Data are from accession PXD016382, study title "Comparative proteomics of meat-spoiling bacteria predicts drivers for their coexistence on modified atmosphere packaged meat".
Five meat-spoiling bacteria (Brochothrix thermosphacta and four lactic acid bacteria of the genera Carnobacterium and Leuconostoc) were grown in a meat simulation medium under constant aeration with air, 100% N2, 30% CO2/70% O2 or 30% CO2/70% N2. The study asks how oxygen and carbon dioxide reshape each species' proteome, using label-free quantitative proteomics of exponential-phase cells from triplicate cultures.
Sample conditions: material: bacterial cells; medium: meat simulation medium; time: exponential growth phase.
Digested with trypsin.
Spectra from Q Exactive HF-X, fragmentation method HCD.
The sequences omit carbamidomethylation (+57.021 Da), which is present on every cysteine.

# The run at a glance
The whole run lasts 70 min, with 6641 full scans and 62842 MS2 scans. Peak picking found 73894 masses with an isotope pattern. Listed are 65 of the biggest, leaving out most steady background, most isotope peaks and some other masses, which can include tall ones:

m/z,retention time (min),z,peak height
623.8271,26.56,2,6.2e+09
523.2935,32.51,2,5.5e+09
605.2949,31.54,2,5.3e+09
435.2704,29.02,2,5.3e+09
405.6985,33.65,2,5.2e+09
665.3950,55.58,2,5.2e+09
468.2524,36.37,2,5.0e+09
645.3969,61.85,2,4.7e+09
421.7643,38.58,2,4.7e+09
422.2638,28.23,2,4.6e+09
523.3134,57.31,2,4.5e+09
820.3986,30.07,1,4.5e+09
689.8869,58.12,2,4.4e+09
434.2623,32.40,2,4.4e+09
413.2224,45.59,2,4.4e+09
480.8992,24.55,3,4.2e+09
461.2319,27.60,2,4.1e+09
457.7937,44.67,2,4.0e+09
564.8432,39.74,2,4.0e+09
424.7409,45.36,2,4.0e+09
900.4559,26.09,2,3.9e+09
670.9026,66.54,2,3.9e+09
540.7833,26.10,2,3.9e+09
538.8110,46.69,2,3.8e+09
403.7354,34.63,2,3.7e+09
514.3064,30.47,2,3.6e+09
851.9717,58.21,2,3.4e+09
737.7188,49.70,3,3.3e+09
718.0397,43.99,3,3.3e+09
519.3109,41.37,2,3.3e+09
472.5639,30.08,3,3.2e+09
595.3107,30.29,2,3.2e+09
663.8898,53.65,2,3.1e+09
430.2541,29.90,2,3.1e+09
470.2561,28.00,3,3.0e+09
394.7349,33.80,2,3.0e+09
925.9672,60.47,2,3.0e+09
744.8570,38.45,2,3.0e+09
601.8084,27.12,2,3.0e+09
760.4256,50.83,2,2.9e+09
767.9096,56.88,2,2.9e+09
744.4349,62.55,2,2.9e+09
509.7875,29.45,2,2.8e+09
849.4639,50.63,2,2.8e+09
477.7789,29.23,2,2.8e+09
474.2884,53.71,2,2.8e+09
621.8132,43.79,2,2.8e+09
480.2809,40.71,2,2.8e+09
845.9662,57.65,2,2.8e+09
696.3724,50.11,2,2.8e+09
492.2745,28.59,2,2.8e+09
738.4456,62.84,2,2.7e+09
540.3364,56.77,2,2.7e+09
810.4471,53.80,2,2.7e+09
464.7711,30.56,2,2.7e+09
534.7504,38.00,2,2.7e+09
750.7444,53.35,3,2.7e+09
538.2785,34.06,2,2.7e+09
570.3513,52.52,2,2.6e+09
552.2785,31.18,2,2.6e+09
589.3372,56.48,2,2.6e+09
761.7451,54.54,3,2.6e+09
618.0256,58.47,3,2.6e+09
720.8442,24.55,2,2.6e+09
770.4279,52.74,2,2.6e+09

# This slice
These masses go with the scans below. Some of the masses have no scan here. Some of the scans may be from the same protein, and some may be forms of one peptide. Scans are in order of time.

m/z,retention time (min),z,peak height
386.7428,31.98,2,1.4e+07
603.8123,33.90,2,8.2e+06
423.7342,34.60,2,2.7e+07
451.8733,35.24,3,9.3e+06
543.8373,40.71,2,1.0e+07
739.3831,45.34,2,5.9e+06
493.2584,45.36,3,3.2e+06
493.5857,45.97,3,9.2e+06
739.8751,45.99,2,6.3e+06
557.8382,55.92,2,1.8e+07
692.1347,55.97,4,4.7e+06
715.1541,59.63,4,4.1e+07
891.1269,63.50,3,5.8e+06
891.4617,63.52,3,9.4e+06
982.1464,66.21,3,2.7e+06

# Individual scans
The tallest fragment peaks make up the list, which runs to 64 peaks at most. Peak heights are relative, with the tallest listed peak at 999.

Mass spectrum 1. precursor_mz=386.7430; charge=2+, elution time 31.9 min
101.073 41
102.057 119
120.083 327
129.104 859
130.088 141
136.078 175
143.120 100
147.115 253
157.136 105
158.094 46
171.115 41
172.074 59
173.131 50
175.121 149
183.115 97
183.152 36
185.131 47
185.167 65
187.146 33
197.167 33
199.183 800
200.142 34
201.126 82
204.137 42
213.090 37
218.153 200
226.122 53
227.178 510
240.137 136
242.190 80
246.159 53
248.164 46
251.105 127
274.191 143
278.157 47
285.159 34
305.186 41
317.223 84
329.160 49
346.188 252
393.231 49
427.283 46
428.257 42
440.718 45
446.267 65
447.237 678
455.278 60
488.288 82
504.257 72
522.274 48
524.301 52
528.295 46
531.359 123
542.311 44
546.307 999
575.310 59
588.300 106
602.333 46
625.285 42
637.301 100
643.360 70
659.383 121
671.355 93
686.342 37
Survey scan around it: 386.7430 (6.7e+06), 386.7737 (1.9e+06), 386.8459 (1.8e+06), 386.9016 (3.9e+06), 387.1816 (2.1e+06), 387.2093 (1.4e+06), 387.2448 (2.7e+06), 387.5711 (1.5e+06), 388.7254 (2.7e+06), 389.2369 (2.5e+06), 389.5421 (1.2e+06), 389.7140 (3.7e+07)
Fragment matches:
  175.121 y1
  346.188 y4
  447.237 y5
  546.307 y6
  227.178 b2
  158.094 y1-NH3
  329.160 y4-NH3
  528.295 y6-H2O
  199.183 a2
  172.074 internal GGG
  173.131 internal VT-CO
  183.115 internal VT-H2O
  201.126 internal VT
Top hit: LLVTGGGR
ID confidence: very high, 99%

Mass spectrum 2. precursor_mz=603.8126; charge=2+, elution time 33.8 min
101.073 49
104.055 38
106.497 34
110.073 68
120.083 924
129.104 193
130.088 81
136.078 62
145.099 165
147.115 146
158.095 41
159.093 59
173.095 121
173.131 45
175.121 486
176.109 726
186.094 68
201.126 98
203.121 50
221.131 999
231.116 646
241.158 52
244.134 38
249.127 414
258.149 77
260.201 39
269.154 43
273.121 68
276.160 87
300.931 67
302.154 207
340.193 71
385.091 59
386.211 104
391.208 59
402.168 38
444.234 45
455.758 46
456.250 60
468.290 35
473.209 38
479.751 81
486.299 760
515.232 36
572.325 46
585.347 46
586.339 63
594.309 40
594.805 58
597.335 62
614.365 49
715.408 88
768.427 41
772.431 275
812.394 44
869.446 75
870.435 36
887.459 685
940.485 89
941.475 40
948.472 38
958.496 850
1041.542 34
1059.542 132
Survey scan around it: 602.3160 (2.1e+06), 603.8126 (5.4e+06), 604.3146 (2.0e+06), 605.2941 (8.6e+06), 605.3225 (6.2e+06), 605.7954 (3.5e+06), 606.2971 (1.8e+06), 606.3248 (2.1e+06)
Fragment matches:
  147.115 y1
  276.160 y2
  486.299 y4
  614.365 y5
  715.408 y6
  772.431 y7
  887.459 y8
  444.234 y8^2+
  958.496 y9
  479.751 y9^2+
  1059.542 y10
  249.127 b2
  129.104 y1-H2O
  130.088 y1-NH3
  258.149 y2-H2O
  468.290 y4-H2O
  597.335 y5-NH3
  869.446 y8-H2O
  870.435 y8-NH3
  940.485 y9-H2O
  941.475 y9-NH3
  1041.542 y10-H2O
  231.116 b2-H2O
  302.154 b3-H2O
  221.131 a2
  594.805 prec-H2O^2+
  145.099 internal TA-CO
  173.095 internal TA
  340.193 internal PLE
  402.168 internal N(+0.98)GTQ
  101.073 immonium Q
  120.083 immonium F
Top hit: FTAN(+0.98)GTQPLEK
ID confidence: very high, 99%

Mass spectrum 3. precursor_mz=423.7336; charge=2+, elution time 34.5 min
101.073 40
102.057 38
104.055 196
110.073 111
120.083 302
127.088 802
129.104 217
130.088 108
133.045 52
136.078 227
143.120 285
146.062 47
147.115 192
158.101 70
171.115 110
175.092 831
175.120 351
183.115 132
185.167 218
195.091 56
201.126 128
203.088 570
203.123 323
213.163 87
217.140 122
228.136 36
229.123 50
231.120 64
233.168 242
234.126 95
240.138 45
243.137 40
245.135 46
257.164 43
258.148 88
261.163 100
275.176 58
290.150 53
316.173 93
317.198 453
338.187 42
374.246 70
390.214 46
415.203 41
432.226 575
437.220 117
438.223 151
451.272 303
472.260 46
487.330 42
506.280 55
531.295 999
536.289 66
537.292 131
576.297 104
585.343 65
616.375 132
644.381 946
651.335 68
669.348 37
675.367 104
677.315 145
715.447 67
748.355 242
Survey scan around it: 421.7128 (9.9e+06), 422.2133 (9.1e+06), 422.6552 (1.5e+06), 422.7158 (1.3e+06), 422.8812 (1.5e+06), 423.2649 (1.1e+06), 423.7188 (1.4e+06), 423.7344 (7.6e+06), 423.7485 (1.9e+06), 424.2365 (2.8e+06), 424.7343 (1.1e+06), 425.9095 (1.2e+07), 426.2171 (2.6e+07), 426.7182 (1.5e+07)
Fragment matches: nothing assigned
Top hit: no peptide assigned

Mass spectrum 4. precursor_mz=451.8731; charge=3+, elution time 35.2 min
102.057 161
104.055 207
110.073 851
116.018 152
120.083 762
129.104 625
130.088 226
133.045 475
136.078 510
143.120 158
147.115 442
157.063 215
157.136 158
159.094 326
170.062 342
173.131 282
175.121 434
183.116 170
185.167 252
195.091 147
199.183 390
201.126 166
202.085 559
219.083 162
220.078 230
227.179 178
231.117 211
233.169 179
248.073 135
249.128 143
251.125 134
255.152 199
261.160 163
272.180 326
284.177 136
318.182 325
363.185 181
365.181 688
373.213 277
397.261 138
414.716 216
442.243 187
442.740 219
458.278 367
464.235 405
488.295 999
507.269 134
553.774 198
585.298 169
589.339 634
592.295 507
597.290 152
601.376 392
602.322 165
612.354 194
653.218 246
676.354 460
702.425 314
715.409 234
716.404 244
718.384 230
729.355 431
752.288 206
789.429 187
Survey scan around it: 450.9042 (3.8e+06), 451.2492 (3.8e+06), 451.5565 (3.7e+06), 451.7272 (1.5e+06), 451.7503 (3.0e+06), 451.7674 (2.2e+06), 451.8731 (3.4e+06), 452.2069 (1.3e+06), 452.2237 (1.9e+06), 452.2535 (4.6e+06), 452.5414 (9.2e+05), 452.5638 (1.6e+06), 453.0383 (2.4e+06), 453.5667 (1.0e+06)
Fragment matches:
  175.121 y1
  363.185 y3
  464.235 y4
  592.295 y5
  729.355 y6
  365.181 y6^2+
  414.716 y7^2+
  553.774 y9^2+
  597.290 y10^2+
  248.073 b2
  133.045 a1
  220.078 a2
  104.055 immonium M
  110.073 immonium H
  120.083 immonium F
Top hit: CSMFVHQTMGR
ID confidence: very high, 99%

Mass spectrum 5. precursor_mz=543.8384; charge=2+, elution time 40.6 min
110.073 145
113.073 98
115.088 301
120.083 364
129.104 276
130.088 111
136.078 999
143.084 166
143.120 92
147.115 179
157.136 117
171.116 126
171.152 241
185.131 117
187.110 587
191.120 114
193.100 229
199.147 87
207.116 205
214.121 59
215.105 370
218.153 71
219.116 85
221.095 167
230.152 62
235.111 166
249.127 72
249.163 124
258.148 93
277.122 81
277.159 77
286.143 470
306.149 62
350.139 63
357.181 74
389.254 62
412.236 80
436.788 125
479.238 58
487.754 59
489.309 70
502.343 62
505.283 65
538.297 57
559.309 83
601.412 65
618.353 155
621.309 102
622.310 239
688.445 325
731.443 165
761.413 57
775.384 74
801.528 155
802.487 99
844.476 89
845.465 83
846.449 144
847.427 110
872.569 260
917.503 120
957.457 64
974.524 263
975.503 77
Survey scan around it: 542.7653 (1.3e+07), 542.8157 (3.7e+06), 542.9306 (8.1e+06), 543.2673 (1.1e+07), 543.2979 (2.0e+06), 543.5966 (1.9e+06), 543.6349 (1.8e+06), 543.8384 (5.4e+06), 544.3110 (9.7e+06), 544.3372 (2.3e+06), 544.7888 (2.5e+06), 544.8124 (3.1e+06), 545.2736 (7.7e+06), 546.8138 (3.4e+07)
Fragment matches:
  147.115 y1
  389.254 y3
  502.343 y4
  601.412 y5
  688.445 y6
  801.528 y7
  872.569 y8
  436.788 y8^2+
  215.105 b2
  286.143 b3
  129.104 y1-H2O
  130.088 y1-NH3
  187.110 a2
  258.148 a3
Top hit: DVALSVLNKK
ID confidence: very high, 99%
Apparently also in the isolation window: LGDALETGIAK (2+), giving b2 171.116, y2 218.153, b4 357.181, y5 489.309, y6 618.353, y7 731.443, y9 917.503, y10 974.524

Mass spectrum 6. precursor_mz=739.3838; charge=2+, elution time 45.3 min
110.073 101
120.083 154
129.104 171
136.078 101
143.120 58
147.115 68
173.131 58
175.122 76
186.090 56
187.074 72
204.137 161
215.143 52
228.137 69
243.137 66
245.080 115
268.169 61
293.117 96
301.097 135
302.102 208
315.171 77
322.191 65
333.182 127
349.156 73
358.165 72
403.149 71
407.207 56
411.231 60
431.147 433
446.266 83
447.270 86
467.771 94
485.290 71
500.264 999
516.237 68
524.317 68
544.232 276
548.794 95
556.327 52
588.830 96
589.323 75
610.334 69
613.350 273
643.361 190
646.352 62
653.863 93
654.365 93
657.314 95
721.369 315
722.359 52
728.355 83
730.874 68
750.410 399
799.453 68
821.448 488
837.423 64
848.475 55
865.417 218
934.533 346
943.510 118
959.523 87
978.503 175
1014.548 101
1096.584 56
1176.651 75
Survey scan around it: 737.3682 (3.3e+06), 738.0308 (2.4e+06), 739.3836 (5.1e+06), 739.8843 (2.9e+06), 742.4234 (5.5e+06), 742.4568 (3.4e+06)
Fragment matches:
  175.122 y1
  500.264 y5
  613.350 y6
  750.410 y7
  821.448 y8
  411.231 y8^2+
  934.533 y9
  467.771 y9^2+
  524.317 y10^2+
  588.830 y11^2+
  646.352 y12^2+
  187.074 b2
  302.102 b3
  431.147 b4
  544.232 b5
  657.314 b6
  728.355 b7
  865.417 b8
  978.503 b9
  403.149 a4
  516.237 a5
  837.423 a8
  730.874 prec-NH3^2+
  215.143 internal EI-CO
  243.137 internal EI
  245.080 internal DE
  268.169 internal IPG
  322.191 internal IAH
  358.165 internal DEI
  110.073 immonium H
Top hit: DADEIIAHIPGNGR
ID confidence: very high, 99%

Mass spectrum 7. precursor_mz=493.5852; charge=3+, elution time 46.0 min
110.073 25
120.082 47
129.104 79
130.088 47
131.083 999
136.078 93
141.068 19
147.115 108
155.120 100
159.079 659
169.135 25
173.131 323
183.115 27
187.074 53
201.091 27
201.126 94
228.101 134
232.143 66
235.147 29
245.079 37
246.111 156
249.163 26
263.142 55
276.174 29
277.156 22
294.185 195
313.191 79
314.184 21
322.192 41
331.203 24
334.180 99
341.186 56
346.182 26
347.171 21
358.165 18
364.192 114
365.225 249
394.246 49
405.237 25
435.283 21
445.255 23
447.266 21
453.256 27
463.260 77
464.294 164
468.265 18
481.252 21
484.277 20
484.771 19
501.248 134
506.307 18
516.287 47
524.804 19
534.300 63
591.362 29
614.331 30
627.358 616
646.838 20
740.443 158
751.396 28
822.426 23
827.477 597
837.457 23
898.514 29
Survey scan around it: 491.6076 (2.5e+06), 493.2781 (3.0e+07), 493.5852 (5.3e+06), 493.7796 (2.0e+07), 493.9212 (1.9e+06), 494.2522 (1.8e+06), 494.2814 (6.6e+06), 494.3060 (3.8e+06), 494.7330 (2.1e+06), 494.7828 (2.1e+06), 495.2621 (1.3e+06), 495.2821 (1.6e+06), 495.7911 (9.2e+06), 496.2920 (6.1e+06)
Compared with scan 6, this peptide measures about 0.98 Da heavier. Shared peaks include scan 6's b2. Shifted by that mass, divided by the ion's charge: that scan's y5 to 501.248, y6 to 614.331, y7 to 751.396, y8 to 822.426, y9^2+ to 468.265.
Fragment matches:
  232.143 y2
  347.171 y3
  501.248 y5
  614.331 y6
  751.396 y7
  822.426 y8
  468.265 y9^2+
  524.804 y10^2+
  646.838 y12^2+
  187.074 b2
  516.287 y10-NH3^2+
  159.079 a2
  110.073 immonium H
Top hit: DADEIIAHIPGN(+0.98)GR
ID confidence: high, 90%

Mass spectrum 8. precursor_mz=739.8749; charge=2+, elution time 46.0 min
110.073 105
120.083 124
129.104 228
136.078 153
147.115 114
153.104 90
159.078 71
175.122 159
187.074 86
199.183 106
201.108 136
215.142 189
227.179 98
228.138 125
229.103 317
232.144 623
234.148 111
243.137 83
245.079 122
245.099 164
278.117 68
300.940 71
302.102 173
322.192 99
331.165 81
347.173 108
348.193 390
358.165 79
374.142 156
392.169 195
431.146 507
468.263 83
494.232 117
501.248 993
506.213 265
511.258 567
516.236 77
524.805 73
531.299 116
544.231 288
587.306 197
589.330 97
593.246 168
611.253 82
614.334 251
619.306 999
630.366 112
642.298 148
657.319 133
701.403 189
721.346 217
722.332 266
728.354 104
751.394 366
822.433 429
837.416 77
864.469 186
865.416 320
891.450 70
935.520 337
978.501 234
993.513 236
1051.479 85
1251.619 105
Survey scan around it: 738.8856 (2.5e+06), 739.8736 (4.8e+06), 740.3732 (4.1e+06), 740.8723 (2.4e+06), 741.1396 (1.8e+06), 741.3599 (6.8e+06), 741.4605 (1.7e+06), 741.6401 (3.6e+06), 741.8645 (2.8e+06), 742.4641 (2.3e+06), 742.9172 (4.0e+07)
The same neutral mass as scan 7, at another charge and at about the same time. The peaks in common include scan 7's y2, y3, y5, y6, y7, y8, y9^2+ and y10^2+.
Fragment matches:
  175.122 y1
  232.144 y2
  347.173 y3
  501.248 y5
  614.334 y6
  751.394 y7
  822.433 y8
  935.520 y9
  468.263 y9^2+
  524.805 y10^2+
  589.330 y11^2+
  187.074 b2
  302.102 b3
  431.146 b4
  544.231 b5
  657.319 b6
  728.354 b7
  865.416 b8
  978.501 b9
  159.078 a2
  516.236 a5
  837.416 a8
  199.183 internal II-CO
  215.142 internal EI-CO
  227.179 internal II
  243.137 internal EI
  245.079 internal DE
  322.192 internal IAH
  358.165 internal DEI
  110.073 immonium H
Top hit: DADEIIAHIPGN(+0.98)GR
ID confidence: very high, 99%

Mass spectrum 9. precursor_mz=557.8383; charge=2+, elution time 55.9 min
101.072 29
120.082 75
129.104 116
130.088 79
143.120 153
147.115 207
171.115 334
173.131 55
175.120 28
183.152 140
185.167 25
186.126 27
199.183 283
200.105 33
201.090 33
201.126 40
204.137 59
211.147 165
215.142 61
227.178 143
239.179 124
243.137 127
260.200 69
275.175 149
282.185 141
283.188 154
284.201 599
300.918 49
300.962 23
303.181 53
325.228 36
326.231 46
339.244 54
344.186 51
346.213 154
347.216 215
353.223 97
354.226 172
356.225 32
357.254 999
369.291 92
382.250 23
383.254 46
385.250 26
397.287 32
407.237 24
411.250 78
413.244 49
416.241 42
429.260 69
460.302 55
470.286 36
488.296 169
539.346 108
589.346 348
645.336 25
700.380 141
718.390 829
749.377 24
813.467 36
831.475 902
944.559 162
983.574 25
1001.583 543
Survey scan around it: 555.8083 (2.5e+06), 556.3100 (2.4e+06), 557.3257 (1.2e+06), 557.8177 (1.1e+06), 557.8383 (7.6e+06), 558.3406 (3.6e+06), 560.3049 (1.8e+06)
Fragment matches:
  147.115 y1
  260.200 y2
  357.254 y3
  488.296 y4
  589.346 y5
  718.390 y6
  831.475 y7
  416.241 y7^2+
  944.559 y8
  1001.583 y9
  171.115 b2
  284.201 b3
  397.287 b4
  129.104 y1-H2O
  130.088 y1-NH3
  339.244 y3-H2O
  470.286 y4-H2O
  700.380 y6-H2O
  813.467 y7-H2O
  407.237 y7-H2O^2+
  983.574 y9-H2O
  143.120 a2
  369.291 a4
  183.152 internal PL-CO
  199.183 internal LL-CO
  211.147 internal PL
  215.142 internal LE-CO
  227.178 internal LL
  243.137 internal LE
  344.186 internal LET
  356.225 internal LLE
  413.244 internal GLLE
Top hit: LGLLETMPLK
ID confidence: very high, 99%

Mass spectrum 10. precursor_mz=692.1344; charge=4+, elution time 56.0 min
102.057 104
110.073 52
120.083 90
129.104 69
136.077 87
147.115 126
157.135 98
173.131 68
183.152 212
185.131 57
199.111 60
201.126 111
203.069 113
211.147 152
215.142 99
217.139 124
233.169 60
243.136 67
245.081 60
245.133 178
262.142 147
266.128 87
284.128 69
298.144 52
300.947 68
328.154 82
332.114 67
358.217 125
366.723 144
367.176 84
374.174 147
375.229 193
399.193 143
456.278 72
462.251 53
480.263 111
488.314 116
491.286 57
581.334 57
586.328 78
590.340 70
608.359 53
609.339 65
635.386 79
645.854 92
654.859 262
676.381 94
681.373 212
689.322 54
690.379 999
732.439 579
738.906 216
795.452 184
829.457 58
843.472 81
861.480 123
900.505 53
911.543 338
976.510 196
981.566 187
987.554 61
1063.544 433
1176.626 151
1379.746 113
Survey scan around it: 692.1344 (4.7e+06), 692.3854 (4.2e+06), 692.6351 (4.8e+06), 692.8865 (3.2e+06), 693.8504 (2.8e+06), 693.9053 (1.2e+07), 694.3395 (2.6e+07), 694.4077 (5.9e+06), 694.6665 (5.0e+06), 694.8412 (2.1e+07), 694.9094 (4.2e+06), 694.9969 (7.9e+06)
Fragment matches:
  147.115 y1
  262.142 y2
  375.229 y3
  488.314 y4
  635.386 y5
  732.439 y6
  366.723 y6^2+
  861.480 y7
  976.510 y8
  1063.544 y9
  1176.626 y10
  266.128 b3
  367.176 b4
  480.263 b5
  608.359 b6
  981.566 b9
  491.286 b9^2+
  590.340 b11^2+
  654.859 b12^2+
  1379.746 b13
  690.379 b13^2+
  738.906 b14^2+
  795.452 b15^2+
  129.104 y1-H2O
  843.472 y7-H2O
  462.251 b5-H2O
  581.334 b11-H2O^2+
  645.854 b12-H2O^2+
  681.373 b13-H2O^2+
  173.131 internal LS-CO
  183.152 internal PL-CO
  199.111 internal PT
  201.126 internal LS
  203.069 internal SD
  211.147 internal PL
  215.142 internal TL
  217.139 internal PF-CO
  245.081 internal DE
  245.133 internal PF
  298.144 internal EAP
  328.154 internal PTE
  332.114 internal SDE
  358.217 internal PFI
  374.174 internal EPF
  399.193 internal PTEA
  586.328 internal PFILD
  102.057 immonium E
  110.073 immonium H
  120.083 immonium F
  136.077 immonium Y
Top hit: AGHTLKPLYPTEAPILSDEPFILDK
ID confidence: very high, 99%

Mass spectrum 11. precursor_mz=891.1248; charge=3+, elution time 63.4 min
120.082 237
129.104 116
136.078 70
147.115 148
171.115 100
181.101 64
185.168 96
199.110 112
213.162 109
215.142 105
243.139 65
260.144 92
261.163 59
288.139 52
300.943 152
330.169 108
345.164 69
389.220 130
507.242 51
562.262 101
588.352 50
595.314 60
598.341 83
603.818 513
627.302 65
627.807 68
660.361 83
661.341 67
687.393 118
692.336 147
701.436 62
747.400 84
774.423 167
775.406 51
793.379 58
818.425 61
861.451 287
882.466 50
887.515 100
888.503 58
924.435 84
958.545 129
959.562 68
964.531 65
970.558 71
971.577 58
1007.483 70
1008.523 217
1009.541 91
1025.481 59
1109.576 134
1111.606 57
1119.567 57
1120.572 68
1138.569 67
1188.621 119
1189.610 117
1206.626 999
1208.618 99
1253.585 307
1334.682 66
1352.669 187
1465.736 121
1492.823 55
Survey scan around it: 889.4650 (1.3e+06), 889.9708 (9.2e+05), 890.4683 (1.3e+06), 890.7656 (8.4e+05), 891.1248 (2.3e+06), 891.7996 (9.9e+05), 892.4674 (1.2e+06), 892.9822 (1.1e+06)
Fragment matches:
  147.115 y1
  389.220 y3
  687.393 y6
  774.423 y7
  861.451 y8
  1008.523 y9
  1109.576 y10
  1206.626 y11
  603.818 y11^2+
  660.361 y12^2+
  692.336 b6
  793.379 b7
  924.435 b8
  1025.481 b9
  1138.569 b10
  1253.585 b11
  627.302 b11^2+
  1352.669 b12
  1465.736 b13
  129.104 y1-H2O
  243.139 y4-NH3^2+
  1188.621 y11-H2O
  1189.610 y11-NH3
  595.314 y11-NH3^2+
  171.115 internal PT-CO
  181.101 internal PT-H2O
  185.168 internal VL-CO
  199.110 internal PT
  213.162 internal VL
  215.142 internal TL
  330.169 internal TLD
  120.082 immonium F
  627.807 b11^2+ M+1
Top hit: DKSDFVTMTLDVLPTFSSGQLNQK
ID confidence: very high, 99%

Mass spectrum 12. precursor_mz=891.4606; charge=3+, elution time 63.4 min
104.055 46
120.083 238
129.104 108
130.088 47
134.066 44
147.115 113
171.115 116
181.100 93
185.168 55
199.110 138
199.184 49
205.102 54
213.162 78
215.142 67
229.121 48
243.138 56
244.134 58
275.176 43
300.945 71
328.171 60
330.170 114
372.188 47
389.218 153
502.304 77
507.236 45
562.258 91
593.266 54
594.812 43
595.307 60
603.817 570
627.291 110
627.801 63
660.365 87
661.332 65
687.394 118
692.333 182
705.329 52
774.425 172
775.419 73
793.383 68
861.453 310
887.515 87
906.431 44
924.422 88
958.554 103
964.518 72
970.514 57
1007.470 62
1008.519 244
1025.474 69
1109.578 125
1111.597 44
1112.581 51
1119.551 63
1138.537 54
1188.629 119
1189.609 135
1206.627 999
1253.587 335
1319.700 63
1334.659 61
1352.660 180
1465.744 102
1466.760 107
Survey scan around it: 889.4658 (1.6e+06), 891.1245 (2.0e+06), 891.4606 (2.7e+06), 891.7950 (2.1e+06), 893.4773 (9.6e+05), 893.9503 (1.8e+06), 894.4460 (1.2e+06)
Fragment matches:
  147.115 y1
  275.176 y2
  389.218 y3
  502.304 y4
  687.394 y6
  774.425 y7
  861.453 y8
  1008.519 y9
  1109.578 y10
  1206.627 y11
  603.817 y11^2+
  1319.700 y12
  660.365 y12^2+
  244.134 b2
  593.266 b5
  692.333 b6
  793.383 b7
  924.422 b8
  1025.474 b9
  1253.587 b11
  627.291 b11^2+
  1352.660 b12
  1465.744 b13
  129.104 y1-H2O
  130.088 y1-NH3
  372.188 y3-NH3
  1188.629 y11-H2O
  1189.609 y11-NH3
  594.812 y11-H2O^2+
  595.307 y11-NH3^2+
  1007.470 b9-H2O
  1334.659 b12-H2O
  171.115 internal PT-CO
  181.100 internal PT-H2O
  185.168 internal VL-CO
  199.110 internal PT
  213.162 internal VL
  215.142 internal TL
  229.121 internal LD
  330.170 internal TLD
  104.055 immonium M
  120.083 immonium F
  1466.760 b13 M+1
Top hit: DKSDFVTMTLDVLPTFSSGQLNQK at M+1
ID confidence: very high, 99%

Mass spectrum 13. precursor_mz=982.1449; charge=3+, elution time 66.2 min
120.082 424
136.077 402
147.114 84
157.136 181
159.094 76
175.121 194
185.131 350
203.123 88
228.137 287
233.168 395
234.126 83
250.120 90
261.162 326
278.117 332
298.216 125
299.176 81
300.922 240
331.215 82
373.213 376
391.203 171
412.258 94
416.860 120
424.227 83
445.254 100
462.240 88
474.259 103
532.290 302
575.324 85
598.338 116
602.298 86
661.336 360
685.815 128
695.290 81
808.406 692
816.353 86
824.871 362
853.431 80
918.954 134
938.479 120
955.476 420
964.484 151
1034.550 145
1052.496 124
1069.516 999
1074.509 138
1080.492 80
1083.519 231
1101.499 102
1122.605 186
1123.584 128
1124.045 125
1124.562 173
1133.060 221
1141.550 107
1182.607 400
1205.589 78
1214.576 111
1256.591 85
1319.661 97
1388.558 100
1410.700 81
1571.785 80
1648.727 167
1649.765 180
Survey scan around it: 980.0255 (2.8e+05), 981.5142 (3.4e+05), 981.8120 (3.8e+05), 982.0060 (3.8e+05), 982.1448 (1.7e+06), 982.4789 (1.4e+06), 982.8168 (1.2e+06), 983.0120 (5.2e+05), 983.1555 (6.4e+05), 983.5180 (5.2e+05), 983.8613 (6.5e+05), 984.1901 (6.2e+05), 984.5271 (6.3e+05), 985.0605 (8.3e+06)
Fragment matches:
  175.121 y1
  331.215 y3
  445.254 y4
  532.290 y5
  661.336 y6
  808.406 y7
  955.476 y8
  1069.516 y9
  1182.607 y10
  1410.700 y12
  261.162 b2
  424.227 b3
  1141.550 b9
  1256.591 b10
  685.815 b11^2+
  1648.727 b13
  824.871 b13^2+
  1052.496 y9-NH3
  816.353 b13-NH3^2+
  233.168 a2
  228.137 internal IN
  250.120 internal NY-CO
  278.117 internal NY
  120.082 immonium F
  136.077 immonium Y
Top hit: FLYSAFHQFDNYDIINFFESNGVR at M+1
ID confidence: very high, 99%

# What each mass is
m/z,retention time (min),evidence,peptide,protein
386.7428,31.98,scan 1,LLVTGGGR,NAD(P)/FAD-dependent oxidoreductase (A0AAW9JRN5)
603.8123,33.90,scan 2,FTAN(+0.98)GTQPLEK,NAD(P)/FAD-dependent oxidoreductase (A0AAW9JRN5)
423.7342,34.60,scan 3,unlabelled,-
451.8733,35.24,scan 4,CSMFVHQTMGR,NAD(P)/FAD-dependent oxidoreductase (A0AAW9JRN5)
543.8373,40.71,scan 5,DVALSVLNKK,NAD(P)/FAD-dependent oxidoreductase (A0AAW9JRN5)
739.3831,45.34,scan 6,DADEIIAHIPGNGR,NAD(P)/FAD-dependent oxidoreductase (A0AAW9JRN5)
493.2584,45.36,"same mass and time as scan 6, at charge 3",DADEIIAHIPGNGR,NAD(P)/FAD-dependent oxidoreductase (A0AAW9JRN5)
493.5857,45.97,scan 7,DADEIIAHIPGN(+0.98)GR,NAD(P)/FAD-dependent oxidoreductase (A0AAW9JRN5)
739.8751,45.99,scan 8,DADEIIAHIPGN(+0.98)GR,NAD(P)/FAD-dependent oxidoreductase (A0AAW9JRN5)
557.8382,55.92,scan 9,LGLLETMPLK,NAD(P)/FAD-dependent oxidoreductase (A0AAW9JRN5)
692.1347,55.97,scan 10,AGHTLKPLYPTEAPILSDEPFILDK,NAD(P)/FAD-dependent oxidoreductase (A0AAW9JRN5)
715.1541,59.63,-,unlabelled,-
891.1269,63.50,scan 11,DKSDFVTMTLDVLPTFSSGQLNQK,NAD(P)/FAD-dependent oxidoreductase (A0AAW9JRN5)
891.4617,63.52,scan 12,DKSDFVTMTLDVLPTFSSGQLNQK at M+1,NAD(P)/FAD-dependent oxidoreductase (A0AAW9JRN5)
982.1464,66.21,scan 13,FLYSAFHQFDNYDIINFFESNGVR at M+1,NAD(P)/FAD-dependent oxidoreductase (A0AAW9JRN5)

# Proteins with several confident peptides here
- Scans 1, 2, 4, 5, 6, 7, 8, 9, 10, 11, 12 and 13: 9 peptides of NAD(P)/FAD-dependent oxidoreductase (RAK27_01100, A0AAW9JRN5). These scans cover residues 42-49, 57-94, 185-209, 218-227, 253-287, 320-329 and 348-358 of its 421 residues.